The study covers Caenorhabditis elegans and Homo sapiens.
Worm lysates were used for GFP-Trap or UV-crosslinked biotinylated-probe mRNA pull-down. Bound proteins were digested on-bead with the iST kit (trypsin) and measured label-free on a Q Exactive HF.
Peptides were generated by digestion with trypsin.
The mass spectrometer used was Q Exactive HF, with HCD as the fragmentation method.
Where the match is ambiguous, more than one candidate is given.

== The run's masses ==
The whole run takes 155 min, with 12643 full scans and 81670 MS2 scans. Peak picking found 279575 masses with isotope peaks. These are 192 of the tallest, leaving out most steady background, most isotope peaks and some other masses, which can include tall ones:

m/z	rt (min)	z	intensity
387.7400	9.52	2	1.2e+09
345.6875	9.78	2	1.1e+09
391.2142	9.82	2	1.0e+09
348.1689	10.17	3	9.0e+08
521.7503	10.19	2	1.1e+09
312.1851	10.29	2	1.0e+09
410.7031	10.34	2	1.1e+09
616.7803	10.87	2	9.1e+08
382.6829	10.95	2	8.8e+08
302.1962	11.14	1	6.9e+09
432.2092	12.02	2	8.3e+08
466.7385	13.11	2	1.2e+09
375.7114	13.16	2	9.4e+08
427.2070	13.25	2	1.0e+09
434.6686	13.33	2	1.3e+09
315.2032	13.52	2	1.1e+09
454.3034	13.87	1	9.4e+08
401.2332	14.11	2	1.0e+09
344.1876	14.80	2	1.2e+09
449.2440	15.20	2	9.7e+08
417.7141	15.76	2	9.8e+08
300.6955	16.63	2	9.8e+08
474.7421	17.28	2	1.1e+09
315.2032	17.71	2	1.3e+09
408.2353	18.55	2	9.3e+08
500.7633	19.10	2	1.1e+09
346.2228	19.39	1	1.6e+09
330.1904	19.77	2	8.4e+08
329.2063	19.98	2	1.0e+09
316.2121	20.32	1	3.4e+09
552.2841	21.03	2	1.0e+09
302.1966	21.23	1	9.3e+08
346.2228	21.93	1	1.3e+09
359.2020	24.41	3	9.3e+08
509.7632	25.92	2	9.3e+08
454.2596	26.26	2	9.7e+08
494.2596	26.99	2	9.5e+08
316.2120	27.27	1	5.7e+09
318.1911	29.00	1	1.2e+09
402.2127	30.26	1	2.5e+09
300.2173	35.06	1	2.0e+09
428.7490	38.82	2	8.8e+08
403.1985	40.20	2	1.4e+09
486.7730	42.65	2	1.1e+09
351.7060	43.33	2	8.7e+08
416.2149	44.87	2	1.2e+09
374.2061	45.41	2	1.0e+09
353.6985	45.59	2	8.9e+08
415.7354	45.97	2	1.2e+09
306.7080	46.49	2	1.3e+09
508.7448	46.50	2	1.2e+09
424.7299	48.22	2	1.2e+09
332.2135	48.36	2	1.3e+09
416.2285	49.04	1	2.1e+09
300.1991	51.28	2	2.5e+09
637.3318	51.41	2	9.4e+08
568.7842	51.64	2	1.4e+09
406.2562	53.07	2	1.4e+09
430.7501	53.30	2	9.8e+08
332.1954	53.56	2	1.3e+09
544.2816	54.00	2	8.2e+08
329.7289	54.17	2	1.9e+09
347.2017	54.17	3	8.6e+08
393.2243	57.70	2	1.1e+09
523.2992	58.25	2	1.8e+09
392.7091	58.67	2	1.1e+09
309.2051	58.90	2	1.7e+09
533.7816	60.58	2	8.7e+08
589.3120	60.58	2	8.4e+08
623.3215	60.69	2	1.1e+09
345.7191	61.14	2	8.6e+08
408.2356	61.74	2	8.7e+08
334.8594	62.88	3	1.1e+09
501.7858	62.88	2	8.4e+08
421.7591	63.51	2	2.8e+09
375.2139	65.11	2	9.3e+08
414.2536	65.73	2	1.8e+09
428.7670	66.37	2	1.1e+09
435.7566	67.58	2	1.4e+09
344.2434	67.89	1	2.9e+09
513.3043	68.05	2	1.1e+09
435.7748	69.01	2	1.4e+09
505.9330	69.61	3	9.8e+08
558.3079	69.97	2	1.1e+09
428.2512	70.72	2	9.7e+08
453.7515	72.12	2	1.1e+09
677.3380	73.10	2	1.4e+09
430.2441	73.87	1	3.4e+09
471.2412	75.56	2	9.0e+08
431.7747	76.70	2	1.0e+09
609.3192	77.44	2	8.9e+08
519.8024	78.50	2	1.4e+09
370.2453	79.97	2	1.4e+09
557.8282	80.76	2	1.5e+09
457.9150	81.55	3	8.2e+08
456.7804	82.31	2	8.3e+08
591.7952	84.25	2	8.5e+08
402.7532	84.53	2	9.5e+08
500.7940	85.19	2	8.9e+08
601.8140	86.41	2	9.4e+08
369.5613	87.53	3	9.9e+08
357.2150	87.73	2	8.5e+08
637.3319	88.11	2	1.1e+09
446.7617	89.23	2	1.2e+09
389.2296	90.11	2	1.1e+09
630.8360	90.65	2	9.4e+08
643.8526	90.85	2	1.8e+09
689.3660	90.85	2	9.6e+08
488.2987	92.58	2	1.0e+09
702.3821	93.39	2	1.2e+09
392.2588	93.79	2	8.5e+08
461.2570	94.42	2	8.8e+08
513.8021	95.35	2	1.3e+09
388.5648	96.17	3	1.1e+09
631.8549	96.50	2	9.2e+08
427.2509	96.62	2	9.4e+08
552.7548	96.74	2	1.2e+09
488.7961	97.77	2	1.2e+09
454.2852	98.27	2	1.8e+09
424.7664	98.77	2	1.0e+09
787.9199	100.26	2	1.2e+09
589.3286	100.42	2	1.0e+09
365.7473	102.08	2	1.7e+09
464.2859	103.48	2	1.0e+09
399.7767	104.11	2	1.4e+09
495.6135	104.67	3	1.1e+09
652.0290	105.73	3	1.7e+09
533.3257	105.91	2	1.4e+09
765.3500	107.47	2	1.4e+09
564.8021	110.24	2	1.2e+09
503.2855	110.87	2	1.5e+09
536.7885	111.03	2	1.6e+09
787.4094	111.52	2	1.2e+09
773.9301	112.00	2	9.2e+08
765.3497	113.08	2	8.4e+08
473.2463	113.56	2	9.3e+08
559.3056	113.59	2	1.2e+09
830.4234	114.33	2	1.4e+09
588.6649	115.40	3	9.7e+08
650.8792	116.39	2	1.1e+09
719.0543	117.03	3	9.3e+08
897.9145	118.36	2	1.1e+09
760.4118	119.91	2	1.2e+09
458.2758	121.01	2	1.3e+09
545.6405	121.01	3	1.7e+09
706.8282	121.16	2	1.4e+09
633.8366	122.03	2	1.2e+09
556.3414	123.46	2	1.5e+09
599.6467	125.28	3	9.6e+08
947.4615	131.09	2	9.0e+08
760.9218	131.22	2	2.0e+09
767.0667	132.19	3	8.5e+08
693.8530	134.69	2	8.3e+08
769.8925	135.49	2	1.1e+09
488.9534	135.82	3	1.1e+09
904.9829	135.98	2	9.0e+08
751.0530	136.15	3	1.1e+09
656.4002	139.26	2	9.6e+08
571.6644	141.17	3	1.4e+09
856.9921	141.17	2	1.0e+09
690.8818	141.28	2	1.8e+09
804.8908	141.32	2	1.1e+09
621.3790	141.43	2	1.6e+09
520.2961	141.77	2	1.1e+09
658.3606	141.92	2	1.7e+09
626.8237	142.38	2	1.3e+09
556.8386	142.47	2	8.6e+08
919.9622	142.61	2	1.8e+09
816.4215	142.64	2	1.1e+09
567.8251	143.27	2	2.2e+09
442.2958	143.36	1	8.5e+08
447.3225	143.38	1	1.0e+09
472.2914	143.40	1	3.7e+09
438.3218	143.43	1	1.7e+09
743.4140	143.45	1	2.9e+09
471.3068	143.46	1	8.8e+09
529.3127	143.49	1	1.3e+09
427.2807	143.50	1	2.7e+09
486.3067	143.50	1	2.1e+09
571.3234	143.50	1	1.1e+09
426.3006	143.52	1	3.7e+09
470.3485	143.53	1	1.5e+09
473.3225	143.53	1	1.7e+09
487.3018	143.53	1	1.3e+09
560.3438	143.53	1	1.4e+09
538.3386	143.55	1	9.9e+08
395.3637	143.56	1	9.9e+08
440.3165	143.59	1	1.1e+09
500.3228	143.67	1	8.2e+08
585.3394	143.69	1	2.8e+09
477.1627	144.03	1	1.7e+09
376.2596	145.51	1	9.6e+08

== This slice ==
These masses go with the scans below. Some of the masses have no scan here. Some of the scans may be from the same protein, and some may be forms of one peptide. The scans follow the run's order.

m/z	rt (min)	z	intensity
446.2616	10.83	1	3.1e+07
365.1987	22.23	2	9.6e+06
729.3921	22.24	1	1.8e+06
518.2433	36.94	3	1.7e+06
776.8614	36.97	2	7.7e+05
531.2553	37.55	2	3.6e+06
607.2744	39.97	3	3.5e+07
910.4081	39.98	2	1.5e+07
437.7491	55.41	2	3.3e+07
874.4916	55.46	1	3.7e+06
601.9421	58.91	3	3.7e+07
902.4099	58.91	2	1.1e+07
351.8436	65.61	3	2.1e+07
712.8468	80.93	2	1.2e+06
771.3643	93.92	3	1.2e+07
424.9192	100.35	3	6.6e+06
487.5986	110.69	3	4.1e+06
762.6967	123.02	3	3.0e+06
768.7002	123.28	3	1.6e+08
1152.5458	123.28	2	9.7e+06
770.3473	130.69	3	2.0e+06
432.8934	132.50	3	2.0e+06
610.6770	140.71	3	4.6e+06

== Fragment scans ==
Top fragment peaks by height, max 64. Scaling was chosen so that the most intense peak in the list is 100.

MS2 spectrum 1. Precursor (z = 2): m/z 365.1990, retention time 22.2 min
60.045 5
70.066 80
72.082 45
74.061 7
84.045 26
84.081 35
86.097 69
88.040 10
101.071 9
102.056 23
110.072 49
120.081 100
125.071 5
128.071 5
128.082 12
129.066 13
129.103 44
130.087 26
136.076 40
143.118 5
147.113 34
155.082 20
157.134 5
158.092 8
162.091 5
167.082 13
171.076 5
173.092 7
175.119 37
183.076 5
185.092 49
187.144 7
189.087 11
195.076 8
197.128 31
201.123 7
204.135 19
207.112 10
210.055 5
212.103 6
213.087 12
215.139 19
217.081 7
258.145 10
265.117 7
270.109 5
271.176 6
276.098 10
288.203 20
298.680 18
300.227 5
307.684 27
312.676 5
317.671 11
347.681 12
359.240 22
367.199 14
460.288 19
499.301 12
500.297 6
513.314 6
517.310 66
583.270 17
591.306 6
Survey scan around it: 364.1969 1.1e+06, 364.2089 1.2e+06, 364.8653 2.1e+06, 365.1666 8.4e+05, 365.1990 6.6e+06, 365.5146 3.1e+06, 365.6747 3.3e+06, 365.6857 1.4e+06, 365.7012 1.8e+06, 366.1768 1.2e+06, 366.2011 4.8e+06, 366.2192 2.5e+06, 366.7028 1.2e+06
Explained peaks: imm. P (70.066) | imm. T (74.061) | imm. L/I (86.097) | a1 (88.040) | y1-NH3 (158.092) | y1 (175.119) | a2 (185.092) | b2-H2O (195.076) | b2 (213.087) | b3 (270.109) | y2-NH3 (271.176) | y2 (288.203) | y6-H2O^2 (298.680) | y6^2 (307.684) | y3 (359.240) | y4 (460.288) | y5-H2O (499.301) | y5 (517.310)
Suggested sequence: DPGTAIR
Reliability: very strong

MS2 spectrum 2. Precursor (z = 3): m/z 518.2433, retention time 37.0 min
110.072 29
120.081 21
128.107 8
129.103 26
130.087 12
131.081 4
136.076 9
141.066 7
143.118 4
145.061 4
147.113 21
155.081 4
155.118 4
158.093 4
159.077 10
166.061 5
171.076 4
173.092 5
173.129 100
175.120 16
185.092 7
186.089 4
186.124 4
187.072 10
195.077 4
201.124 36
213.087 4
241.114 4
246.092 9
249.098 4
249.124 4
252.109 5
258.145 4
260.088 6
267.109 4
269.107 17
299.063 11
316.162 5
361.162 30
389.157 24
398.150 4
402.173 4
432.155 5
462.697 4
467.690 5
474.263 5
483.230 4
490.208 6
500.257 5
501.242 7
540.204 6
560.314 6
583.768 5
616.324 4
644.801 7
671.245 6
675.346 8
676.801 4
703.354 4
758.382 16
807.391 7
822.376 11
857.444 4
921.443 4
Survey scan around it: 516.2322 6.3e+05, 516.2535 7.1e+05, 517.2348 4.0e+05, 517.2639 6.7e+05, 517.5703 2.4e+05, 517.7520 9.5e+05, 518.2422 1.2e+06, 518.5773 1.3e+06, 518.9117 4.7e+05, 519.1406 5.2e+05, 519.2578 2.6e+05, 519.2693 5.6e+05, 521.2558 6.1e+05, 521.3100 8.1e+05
Explained peaks: y1-H2O (129.103) | y1-NH3 (130.087) | y1 (147.113) | a2 (173.129) | b2 (201.124) | internal ADMN (432.155) | y4 (560.314) | y9^2 (583.768) | y11-CH4SO^2 (644.801) | y5 (675.346) | y11^2 (676.801) | y6-CH4SO (758.382) | y6 (822.376) | y7-CH4SO (857.444) | y7 (921.443)
Suggested sequence: TVADMNVM[Oxidation]DEQRK
Reliability: very strong

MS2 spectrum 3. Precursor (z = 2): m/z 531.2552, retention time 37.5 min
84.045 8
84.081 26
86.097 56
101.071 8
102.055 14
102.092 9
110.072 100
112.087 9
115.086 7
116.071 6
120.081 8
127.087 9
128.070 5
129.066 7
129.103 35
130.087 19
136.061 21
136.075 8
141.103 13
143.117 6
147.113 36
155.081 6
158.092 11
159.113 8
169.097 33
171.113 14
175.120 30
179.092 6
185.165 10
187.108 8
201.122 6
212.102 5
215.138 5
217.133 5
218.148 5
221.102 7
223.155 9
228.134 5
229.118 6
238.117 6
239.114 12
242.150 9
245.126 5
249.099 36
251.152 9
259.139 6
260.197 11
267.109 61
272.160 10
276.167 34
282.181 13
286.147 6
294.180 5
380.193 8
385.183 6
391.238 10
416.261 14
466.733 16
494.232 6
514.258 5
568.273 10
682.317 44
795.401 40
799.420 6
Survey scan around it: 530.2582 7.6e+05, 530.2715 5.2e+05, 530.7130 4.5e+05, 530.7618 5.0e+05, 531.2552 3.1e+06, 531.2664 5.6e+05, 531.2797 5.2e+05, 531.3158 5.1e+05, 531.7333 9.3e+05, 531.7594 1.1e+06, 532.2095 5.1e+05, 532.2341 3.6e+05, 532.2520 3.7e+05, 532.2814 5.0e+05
Explained peaks: imm. E-H2O (84.045) | imm. L/I (86.097) | a1 (102.055) | imm. H (110.072) | imm. R-NH3 (112.087) | imm. Y (136.075) | y1-NH3 (158.092) | y1 (175.120) | internal HL-CO (223.155) | internal LN (228.134) | a2 (239.114) | b2-H2O (249.099) | internal HL (251.152) | y2-NH3 (259.139) | b2 (267.109) | y2 (276.167) | b3 (380.193) | y7^2 (466.733) | b4 (494.232) | y4 (568.273) | y5 (682.317) | y6 (795.401)
Suggested sequence: [Acetyl]-SHLNYETR
Reliability: very strong

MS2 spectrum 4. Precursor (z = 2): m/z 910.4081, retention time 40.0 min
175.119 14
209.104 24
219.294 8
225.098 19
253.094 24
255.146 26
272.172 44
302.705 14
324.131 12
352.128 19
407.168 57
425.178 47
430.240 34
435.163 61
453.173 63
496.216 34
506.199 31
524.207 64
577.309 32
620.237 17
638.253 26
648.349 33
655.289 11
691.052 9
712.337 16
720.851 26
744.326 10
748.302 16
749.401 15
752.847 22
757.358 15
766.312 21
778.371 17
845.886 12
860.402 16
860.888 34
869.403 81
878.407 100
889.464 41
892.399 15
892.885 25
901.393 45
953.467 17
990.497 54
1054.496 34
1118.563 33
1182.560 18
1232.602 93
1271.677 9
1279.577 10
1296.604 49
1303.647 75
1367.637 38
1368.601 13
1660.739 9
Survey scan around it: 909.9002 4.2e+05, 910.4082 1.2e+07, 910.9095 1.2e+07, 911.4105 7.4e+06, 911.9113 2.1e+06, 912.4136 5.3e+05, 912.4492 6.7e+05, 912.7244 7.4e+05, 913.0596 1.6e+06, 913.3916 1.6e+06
Explained peaks: y1 (175.119) | internal HA (209.104) | internal DH-CO (225.098) | internal DH (253.094) | y2-NH3 (255.146) | y2 (272.172) | internal ADH (324.131) | b8-H2O^2 (425.178) | y4 (430.240) | b4-H2O (435.163) | b4 (453.173) | a5 (496.216) | b5-H2O (506.199) | b5 (524.207) | y5 (577.309) | b6-H2O (620.237) | b6 (638.253) | y6 (648.349) | y14-CH4SO^2 (720.851) | b7-H2O (748.302) | y7 (749.401) | y14^2 (752.847) | b7 (766.312) | y16^2 (845.886) | y8-H2O (878.407) | parent-H2O^2 (901.393) | y10-CH4SO (990.497) | y10 (1054.496) | y11-CH4SO (1118.563) | y11 (1182.560) | y12-CH4SO (1232.602) | y12-NH3 (1279.577) | y12 (1296.604) | y13-CH4SO (1303.647) | y13 (1367.637)
Suggested sequence: EADHANQTGM[Oxidation]TAFGTPR
Reliability: very strong

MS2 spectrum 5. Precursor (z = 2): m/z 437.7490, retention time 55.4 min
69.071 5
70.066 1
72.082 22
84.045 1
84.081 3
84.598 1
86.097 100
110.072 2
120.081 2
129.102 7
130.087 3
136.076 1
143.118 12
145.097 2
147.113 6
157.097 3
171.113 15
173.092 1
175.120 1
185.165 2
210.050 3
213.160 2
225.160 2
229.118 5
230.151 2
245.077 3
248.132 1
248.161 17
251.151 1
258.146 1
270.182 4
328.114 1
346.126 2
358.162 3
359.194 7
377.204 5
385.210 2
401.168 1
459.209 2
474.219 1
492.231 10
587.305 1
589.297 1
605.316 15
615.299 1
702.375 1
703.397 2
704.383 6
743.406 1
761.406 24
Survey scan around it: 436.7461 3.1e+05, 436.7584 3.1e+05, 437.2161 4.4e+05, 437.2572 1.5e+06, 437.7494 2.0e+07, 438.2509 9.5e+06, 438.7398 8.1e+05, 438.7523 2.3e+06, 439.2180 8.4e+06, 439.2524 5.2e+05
Explained peaks: imm. V (72.082) | imm. E-H2O (84.045) | imm. K-NH3 (84.081) | imm. L/I (86.097) | y1-H2O (129.102) | y1-NH3 (130.087) | a2 (143.118) | y1 (147.113) | internal GV (157.097) | b2 (171.113) | internal VL-CO (185.165) | internal VL (213.160) | internal LD (229.118) | y2-H2O (230.151) | internal DE (245.077) | y2 (248.161) | b3 (270.182) | internal DET-H2O (328.114) | internal DET (346.126) | internal LDE (358.162) | y3-H2O (359.194) | y3 (377.204) | internal GVLD (385.210) | internal LDET (459.209) | y4-H2O (474.219) | y4 (492.231) | y5-H2O (587.305) | y5 (605.316) | y6 (704.383) | y7 (761.406)
Suggested sequence: IGVLDETK
Reliability: very strong

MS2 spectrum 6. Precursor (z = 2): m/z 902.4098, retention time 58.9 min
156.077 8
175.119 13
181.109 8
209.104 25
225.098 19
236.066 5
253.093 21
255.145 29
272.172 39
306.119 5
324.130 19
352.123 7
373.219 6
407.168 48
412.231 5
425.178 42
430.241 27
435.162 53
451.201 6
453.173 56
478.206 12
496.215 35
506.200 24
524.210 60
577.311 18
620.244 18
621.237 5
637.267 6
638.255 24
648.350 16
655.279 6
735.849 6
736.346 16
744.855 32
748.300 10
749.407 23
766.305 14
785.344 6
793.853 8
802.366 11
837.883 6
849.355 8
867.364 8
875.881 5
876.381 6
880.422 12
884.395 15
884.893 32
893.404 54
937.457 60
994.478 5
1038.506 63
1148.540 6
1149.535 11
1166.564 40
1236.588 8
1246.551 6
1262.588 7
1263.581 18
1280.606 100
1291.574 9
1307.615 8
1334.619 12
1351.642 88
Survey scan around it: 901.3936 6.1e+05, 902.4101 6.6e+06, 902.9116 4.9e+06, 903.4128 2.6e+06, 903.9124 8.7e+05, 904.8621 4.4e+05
Compared with scan 4, the neutral mass is about 16.00 Da lighter. Recurring here: that scan's b5, b6, b7, y1, y2, y4, y5 and y6. Shifted by that mass, divided by the ion's charge: that scan's y10 to 1038.506, y11 to 1166.564, y12 to 1280.606, y13 to 1351.642, y14^2 to 744.855.
Explained peaks: y1 (175.119) | internal HA-CO (181.109) | internal HA (209.104) | internal DH-CO (225.098) | internal DH (253.093) | y2-NH3 (255.145) | y2 (272.172) | internal ADH (324.130) | y3 (373.219) | y4-H2O (412.231) | b8-H2O^2 (425.178) | y4 (430.241) | b4-H2O (435.162) | internal MTAF (451.201) | b4 (453.173) | a5 (496.215) | b5-H2O (506.200) | b5 (524.210) | y5 (577.311) | b6-H2O (620.244) | b6 (638.255) | y6 (648.350) | y14-H2O^2 (735.849) | y14-NH3^2 (736.346) | y14^2 (744.855) | b7-H2O (748.300) | b7 (766.305) | y15-NH3^2 (793.853) | y15^2 (802.366) | y16^2 (837.883) | b8-H2O (849.355) | b8 (867.364) | parent-H2O^2 (893.404) | y9 (937.457) | y10 (1038.506) | y11-NH3 (1149.535) | y11 (1166.564) | y12-H2O (1262.588) | y12-NH3 (1263.581) | y12 (1280.606) | y13-NH3 (1334.619) | y13 (1351.642)
Suggested sequence: EADHANQTGMTAFGTPR
Reliability: very strong

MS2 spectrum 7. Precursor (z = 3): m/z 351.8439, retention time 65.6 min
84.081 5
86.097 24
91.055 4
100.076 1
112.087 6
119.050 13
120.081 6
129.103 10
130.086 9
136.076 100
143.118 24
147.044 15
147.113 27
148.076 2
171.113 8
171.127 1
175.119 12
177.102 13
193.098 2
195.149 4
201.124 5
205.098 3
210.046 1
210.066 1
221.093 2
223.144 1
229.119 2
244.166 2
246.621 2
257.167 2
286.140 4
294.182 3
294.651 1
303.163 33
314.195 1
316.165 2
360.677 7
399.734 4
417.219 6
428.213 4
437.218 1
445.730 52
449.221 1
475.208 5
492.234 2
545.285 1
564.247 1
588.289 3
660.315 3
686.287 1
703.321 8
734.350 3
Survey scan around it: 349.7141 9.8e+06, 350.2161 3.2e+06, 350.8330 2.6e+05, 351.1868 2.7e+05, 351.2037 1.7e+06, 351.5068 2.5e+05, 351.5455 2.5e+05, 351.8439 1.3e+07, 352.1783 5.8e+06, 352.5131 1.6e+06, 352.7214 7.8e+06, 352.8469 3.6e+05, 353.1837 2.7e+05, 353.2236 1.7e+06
Explained peaks: -
Suggested sequence: no confident match

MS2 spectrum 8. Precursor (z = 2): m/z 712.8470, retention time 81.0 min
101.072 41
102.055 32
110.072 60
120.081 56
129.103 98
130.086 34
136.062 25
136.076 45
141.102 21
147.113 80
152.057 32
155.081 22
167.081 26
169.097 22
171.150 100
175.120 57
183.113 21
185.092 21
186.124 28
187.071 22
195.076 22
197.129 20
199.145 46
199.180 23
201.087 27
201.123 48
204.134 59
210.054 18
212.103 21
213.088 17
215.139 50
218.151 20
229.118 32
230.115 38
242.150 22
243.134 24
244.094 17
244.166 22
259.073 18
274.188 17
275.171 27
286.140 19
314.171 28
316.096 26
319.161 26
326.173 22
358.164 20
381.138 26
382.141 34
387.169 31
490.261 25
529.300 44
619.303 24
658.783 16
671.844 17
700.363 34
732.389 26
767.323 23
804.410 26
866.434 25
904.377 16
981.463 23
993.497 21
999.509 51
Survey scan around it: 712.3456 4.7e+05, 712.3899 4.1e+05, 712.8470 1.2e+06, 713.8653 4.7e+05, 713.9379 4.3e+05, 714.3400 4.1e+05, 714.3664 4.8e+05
Explained peaks: a1 (101.072) | imm. E (102.055) | imm. F (120.081) | y1-H2O (129.103) | y1-NH3 (130.086) | y1 (147.113) | y2-H2O (186.124) | y2 (204.134) | b2-CH4SO (212.103) | b2-NH3 (259.073) | y3 (275.171) | b3-NH3 (316.096) | y5 (490.261) | y6 (619.303) | y7 (732.389) | y9 (993.497)
Suggested sequence: QM[Oxidation]GVNFLESQAGK
Reliability: very strong

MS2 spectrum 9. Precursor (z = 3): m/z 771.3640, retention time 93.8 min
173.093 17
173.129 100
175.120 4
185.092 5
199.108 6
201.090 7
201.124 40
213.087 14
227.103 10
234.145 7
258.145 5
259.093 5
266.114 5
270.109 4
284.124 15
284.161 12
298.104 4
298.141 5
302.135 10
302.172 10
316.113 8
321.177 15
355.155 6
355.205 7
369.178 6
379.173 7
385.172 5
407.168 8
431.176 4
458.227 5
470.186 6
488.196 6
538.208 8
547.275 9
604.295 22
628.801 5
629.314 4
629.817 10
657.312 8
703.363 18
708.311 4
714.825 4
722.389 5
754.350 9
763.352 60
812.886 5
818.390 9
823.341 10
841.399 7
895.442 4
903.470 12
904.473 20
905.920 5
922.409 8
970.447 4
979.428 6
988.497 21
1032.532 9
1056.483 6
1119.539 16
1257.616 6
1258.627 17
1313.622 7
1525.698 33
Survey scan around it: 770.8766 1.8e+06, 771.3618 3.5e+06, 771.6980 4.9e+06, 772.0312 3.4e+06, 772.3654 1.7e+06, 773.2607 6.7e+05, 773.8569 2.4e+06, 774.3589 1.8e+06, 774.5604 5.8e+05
Explained peaks: internal TA (173.093) | a2 (173.129) | internal PD-CO (185.092) | internal PE-CO (199.108) | b2 (201.124) | internal PD (213.087) | internal PE (227.103) | y2 (234.145) | internal EE (259.093) | internal GPE-H2O (266.114) | internal PDG (270.109) | internal GPE (284.124) | b3-H2O (284.161) | internal EEG-H2O (298.104) | internal TAE (302.135) | b3 (302.172) | internal EEG (316.113) | y3 (321.177) | internal GVPD (369.178) | internal PDGH (407.168) | internal TAEE (431.176) | internal PDGHM (538.208) | y5 (547.275) | y6 (604.295) | y12^2 (628.801) | y13^2 (657.312) | y7 (703.363) | y14^2 (714.825) | y15-H2O^2 (754.350) | y15^2 (763.352) | y16^2 (812.886) | y8 (818.390) | y17^2 (841.399) | y18^2 (905.920) | y19^2 (970.447) | y10 (988.497) | b11 (1056.483) | y11 (1119.539) | y13 (1313.622) | y15 (1525.698)
Suggested sequence: TVTAEEGVPDGHMGLDVGPESSK
Reliability: very strong

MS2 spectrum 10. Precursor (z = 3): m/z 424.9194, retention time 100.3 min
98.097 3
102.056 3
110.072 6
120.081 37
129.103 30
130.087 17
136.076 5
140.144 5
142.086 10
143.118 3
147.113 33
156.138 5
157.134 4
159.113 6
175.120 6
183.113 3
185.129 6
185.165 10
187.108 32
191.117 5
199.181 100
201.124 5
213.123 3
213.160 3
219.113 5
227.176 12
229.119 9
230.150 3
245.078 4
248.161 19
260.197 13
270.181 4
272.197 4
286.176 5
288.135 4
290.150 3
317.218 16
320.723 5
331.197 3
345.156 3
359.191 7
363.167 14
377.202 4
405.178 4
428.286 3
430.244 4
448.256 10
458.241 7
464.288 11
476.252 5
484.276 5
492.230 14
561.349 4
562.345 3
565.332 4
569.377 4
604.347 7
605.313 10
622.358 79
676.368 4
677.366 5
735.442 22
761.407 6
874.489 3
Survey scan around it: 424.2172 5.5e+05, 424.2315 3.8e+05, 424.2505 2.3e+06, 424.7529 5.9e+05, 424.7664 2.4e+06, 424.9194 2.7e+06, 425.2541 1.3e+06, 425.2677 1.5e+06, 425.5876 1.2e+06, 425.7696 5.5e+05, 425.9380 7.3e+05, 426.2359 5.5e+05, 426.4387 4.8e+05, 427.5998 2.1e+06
Compared with scan 5, the neutral mass is about 398.25 Da heavier. Shared peaks include that scan's y1, y2, y3, y4, y5 and y7.
Explained peaks: imm. E (102.056) | y1-H2O (129.103) | y1-NH3 (130.087) | y1 (147.113) | a2 (185.165) | b2 (213.160) | y2-H2O (230.150) | y2 (248.161) | y3-H2O (359.191) | y3 (377.202) | y4 (492.230) | y5 (605.313) | y7 (761.407) | y8 (874.489)
Suggested sequence: LVK[Carboxymethyl]IGVLDETK
Reliability: moderate

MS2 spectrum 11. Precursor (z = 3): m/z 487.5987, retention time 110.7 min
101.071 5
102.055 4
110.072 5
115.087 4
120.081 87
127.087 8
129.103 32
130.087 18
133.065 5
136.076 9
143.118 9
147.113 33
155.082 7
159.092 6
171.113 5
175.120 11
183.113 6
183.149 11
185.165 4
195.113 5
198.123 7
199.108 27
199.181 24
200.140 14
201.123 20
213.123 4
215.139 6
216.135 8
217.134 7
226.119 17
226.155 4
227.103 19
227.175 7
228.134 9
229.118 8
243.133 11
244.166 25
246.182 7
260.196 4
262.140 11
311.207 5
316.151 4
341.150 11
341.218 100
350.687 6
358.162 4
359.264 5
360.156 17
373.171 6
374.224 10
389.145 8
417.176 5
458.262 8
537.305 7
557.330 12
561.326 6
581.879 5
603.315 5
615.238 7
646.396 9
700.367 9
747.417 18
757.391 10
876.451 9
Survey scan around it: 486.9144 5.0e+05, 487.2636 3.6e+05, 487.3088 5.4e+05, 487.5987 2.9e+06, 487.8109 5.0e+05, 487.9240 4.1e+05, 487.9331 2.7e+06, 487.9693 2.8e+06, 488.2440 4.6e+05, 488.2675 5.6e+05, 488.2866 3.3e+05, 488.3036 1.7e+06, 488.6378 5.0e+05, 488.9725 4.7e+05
Explained peaks: imm. E (102.055) | imm. F (120.081) | internal GP-CO (127.087) | y1-H2O (129.103) | y1-NH3 (130.087) | y1 (147.113) | internal GP (155.082) | y3^2 (171.113) | internal PP (195.113) | b2-H2O (198.123) | b2-NH3 (199.108) | internal EV-CO (201.123) | internal IE-CO (215.139) | b2 (216.135) | y2-H2O (226.155) | internal EV (229.118) | internal IE (243.133) | y2 (244.166) | b3-H2O (311.207) | y3 (341.218) | y6^2 (350.687) | internal PFD (360.156) | internal GPFD (417.176) | b4 (458.262) | b5 (557.330) | y5 (603.315) | y6 (700.367) | y7 (757.391)
Suggested sequence: SKIEVFGPFDPPK
Reliability: very strong

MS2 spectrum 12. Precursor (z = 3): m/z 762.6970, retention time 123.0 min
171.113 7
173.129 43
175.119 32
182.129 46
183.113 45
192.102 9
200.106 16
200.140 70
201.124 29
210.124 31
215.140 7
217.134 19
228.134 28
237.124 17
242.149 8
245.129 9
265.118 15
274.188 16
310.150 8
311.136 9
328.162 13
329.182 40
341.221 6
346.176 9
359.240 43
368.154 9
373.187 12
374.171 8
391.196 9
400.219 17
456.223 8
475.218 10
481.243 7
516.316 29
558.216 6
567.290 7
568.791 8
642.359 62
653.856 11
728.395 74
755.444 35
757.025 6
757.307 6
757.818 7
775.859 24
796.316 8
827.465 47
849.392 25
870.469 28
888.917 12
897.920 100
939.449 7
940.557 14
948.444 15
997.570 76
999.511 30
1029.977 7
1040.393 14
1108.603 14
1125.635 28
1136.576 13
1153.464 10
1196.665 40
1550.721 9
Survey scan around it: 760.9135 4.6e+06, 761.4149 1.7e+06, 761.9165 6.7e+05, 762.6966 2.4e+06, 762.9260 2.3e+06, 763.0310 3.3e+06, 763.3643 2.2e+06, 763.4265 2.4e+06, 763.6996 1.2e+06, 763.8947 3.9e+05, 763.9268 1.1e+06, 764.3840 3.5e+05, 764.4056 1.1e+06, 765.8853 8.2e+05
Explained peaks: y1 (175.119) | a2 (200.140) | b2-H2O (210.124) | internal PF-CO (217.134) | b2 (228.134) | internal YT-CO (237.124) | internal PF (245.129) | internal YT (265.118) | internal TPF (346.176) | y3 (359.240) | internal THE (368.154) | b3-H2O (373.187) | b3-NH3 (374.171) | b3 (391.196) | b4-NH3 (475.218) | y10^2 (568.791) | y6 (642.359) | y7 (755.444) | parent-NH3^3 (757.025) | y14^2 (775.859) | y15^2 (849.392) | y8 (870.469) | y16-H2O^2 (888.917) | y16^2 (897.920) | y17^2 (948.444) | y9 (999.511) | y18^2 (1029.977) | y10 (1136.576) | y14 (1550.721)
Suggested sequence: QVYTPFTD[Dehydrated]DTHEDLPADIAR
Reliability: weak
Runners-up: QVYTPFTDD[Dehydrated]THEDLPADIAR, weak

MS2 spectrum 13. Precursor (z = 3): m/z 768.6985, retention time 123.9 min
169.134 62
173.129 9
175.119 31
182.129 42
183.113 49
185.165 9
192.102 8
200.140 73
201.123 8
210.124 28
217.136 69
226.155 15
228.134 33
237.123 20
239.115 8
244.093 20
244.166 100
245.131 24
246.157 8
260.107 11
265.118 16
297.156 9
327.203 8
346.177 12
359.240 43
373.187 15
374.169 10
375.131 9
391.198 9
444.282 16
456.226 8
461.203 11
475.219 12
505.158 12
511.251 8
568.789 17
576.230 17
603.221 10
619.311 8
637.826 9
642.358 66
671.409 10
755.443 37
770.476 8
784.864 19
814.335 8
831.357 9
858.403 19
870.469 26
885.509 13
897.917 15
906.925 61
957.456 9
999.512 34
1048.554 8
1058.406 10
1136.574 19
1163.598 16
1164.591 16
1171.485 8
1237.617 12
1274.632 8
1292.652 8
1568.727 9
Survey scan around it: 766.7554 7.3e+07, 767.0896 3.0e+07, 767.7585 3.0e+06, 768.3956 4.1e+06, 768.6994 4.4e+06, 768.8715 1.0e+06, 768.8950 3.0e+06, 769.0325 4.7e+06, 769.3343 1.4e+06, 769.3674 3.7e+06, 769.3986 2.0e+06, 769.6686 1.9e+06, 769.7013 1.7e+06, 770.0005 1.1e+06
Explained peaks: y1 (175.119) | a2 (200.140) | b2-H2O (210.124) | b2 (228.134) | internal YT-CO (237.123) | internal TH (239.115) | y2 (246.157) | internal YT (265.118) | internal TPF (346.177) | y3 (359.240) | b3-H2O (373.187) | b3-NH3 (374.169) | b3 (391.198) | internal PFTD (461.203) | b4-NH3 (475.219) | y10^2 (568.789) | internal PFTDD (576.230) | y11^2 (619.311) | y6 (642.358) | y7 (755.443) | y14^2 (784.864) | y15^2 (858.403) | y8 (870.469) | y16-H2O^2 (897.917) | y16^2 (906.925) | y17^2 (957.456) | y9 (999.512) | y10 (1136.574) | y11 (1237.617) | y14 (1568.727)
Suggested sequence: QVYTPFTDDTHEDLPADIAR
Reliability: very strong

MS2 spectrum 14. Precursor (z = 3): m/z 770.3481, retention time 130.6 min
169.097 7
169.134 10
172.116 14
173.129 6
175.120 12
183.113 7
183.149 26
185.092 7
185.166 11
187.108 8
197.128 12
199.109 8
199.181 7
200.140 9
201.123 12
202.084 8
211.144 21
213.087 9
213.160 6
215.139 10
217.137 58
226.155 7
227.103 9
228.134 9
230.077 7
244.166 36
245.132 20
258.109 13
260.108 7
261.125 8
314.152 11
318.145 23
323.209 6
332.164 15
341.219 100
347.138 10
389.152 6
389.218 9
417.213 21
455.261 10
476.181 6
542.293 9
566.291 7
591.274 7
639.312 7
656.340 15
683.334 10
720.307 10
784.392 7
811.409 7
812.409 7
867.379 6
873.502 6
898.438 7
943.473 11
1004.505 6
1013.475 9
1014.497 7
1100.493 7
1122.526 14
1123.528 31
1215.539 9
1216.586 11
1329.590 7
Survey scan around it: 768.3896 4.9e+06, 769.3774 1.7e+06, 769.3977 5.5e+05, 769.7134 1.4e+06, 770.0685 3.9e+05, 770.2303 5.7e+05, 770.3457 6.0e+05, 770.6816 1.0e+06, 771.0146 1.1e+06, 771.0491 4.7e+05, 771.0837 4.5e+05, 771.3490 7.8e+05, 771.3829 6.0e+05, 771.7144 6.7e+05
Explained peaks: internal IS-CO (173.129) | internal IS-H2O (183.113) | internal IS (201.123) | internal NS (202.084) | a2 (217.137) | y2-H2O (226.155) | y4^2 (228.134) | internal ND (230.077) | y2 (244.166) | b2 (245.132) | internal QE (258.109) | internal MQ (260.108) | b3-H2O (314.152) | y3-H2O (323.209) | b3 (332.164) | y3 (341.219) | internal SMQ (347.138) | internal MQE (389.152) | y4 (455.261) | internal SMQE (476.181) | y5 (542.293) | y6-NH3 (639.312) | y6 (656.340) | b6 (720.307) | y7 (784.392) | b7 (867.379) | y8 (898.438) | y9 (1013.475) | y10 (1100.493) | y11 (1215.539)
Suggested sequence: MISMQEFLNDSDNQNSNPPK
Reliability: very strong

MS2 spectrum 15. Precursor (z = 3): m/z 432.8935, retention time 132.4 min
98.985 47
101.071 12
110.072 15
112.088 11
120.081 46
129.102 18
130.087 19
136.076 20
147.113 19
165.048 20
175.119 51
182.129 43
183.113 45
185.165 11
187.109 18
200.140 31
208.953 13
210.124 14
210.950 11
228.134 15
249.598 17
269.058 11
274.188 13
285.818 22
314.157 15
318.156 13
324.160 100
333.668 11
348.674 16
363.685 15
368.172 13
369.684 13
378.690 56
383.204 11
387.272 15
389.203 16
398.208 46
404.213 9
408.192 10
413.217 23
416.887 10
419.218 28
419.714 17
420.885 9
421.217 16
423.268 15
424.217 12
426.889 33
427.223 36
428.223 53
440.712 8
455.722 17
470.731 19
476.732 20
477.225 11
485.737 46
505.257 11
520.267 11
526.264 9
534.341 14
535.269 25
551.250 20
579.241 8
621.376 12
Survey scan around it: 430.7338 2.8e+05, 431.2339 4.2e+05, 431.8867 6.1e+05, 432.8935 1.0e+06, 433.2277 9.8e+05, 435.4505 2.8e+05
Explained peaks: a1 (101.071) | imm. R-NH3 (112.088) | imm. F (120.081) | y1 (175.119) | a2 (200.140) | b2-H2O (210.124) | b2 (228.134) | y2 (274.188) | y8^3 (324.160) | y3 (387.272) | parent-H2O^3 (426.889) | parent-H2O^3+i (427.223) | y8-H2O^2 (476.732) | y8-NH3^2 (477.225) | y8^2 (485.737) | y9-H2O^2 (526.264) | y4 (534.341) | y9^2 (535.269) | a5 (551.250) | b5 (579.241) | y5 (621.376)
Suggested sequence: QVVDVPSFIVR with a calcium ion in place of two protons (+37.947 Da); the site is not settled
Reliability: strong

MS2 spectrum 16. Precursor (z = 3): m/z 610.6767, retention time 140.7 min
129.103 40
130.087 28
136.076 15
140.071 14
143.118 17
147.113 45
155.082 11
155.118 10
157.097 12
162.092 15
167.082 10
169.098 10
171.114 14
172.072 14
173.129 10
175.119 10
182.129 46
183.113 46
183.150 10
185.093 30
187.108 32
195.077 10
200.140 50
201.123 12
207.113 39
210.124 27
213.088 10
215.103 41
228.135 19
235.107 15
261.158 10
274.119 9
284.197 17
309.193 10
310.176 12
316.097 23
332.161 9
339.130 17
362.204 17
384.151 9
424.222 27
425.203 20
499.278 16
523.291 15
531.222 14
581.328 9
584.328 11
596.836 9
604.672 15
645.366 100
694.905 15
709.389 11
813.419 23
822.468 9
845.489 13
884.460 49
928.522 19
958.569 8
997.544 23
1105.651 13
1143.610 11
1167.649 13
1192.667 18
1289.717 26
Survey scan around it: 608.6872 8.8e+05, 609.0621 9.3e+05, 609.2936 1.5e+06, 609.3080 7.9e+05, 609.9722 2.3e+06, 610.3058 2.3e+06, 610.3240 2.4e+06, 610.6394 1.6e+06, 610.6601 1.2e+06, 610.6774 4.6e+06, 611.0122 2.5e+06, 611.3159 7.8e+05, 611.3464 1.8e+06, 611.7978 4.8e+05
Explained peaks: y1-H2O (129.103) | y1-NH3 (130.087) | y1 (147.113) | a2 (200.140) | b2-H2O (210.124) | b2 (228.135) | b3-H2O (309.193) | b3-NH3 (310.176) | internal PSF (332.161) | y3 (362.204) | b4-H2O (424.222) | b4-NH3 (425.203) | b5-H2O (523.291) | y10^2 (596.836) | parent-H2O^3 (604.672) | y11^2 (645.366) | y12^2 (694.905) | y7 (845.489) | y8 (958.569) | y9 (1105.651) | y10 (1192.667) | y11 (1289.717)
Suggested sequence: QVVDVPSFIVRLDSQK
Reliability: very strong

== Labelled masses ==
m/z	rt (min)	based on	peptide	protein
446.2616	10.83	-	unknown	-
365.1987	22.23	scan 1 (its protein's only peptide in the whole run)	DPGTAIR	pipp-4p (rests on one peptide)
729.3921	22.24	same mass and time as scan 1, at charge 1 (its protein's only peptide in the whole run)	DPGTAIR	pipp-4p (rests on one peptide)
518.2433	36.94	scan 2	TVADMNVM[Oxidation]DEQRK	nucb-1
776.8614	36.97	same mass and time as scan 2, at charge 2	TVADMNVM[Oxidation]DEQRK	nucb-1
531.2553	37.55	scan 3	[Acetyl]-SHLNYETR	gln-6
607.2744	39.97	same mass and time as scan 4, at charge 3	EADHANQTGM[Oxidation]TAFGTPR	clik-1
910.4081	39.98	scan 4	EADHANQTGM[Oxidation]TAFGTPR	clik-1
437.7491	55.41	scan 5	IGVLDETK	rps-9
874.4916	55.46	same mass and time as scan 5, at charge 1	IGVLDETK	rps-9
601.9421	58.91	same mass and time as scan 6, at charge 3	EADHANQTGMTAFGTPR	clik-1
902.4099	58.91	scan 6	EADHANQTGMTAFGTPR	clik-1
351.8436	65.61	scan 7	unknown	-
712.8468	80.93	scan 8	QM[Oxidation]GVNFLESQAGK	clik-1
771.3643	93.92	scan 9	TVTAEEGVPDGHMGLDVGPESSK	pgk-1
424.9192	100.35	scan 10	LVK[Carboxymethyl]IGVLDETK (uncertain)	rps-9, if the peptide is right
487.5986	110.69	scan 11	SKIEVFGPFDPPK	ndab-2
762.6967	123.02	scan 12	QVYTPFTD[Dehydrated]DTHEDLPADIAR (site uncertain)	clik-1
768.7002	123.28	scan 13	QVYTPFTDDTHEDLPADIAR	clik-1
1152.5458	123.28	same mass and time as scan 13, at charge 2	QVYTPFTDDTHEDLPADIAR	clik-1
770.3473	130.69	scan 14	MISMQEFLNDSDNQNSNPPK	nucb-1
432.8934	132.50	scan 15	QVVDVPSFIVR, carrying a calcium ion in place of two protons (+37.947 Da) at an undetermined site	rps-9
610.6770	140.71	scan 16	QVVDVPSFIVRLDSQK	rps-9

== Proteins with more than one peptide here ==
- Scans 2 and 14: 2 peptides of NUCleoBindin homolog (nucb-1, Q8MQ51). These scans cover residues 174-186 and 324-343 of its 467 residues.
- Scans 4, 6, 8, 12 and 13: 3 peptides of Calponin-like protein OV9M (clik-1, Q23050). These scans cover residues 328-340, 348-367 and 379-395 of its 406 residues.
- Scans 5, 15 and 16: 3 peptides of Small ribosomal subunit protein uS4 (rps-9, Q20228). These scans cover residues 83-90 and 139-154 of its 189 residues. Scan 10 may belong here too.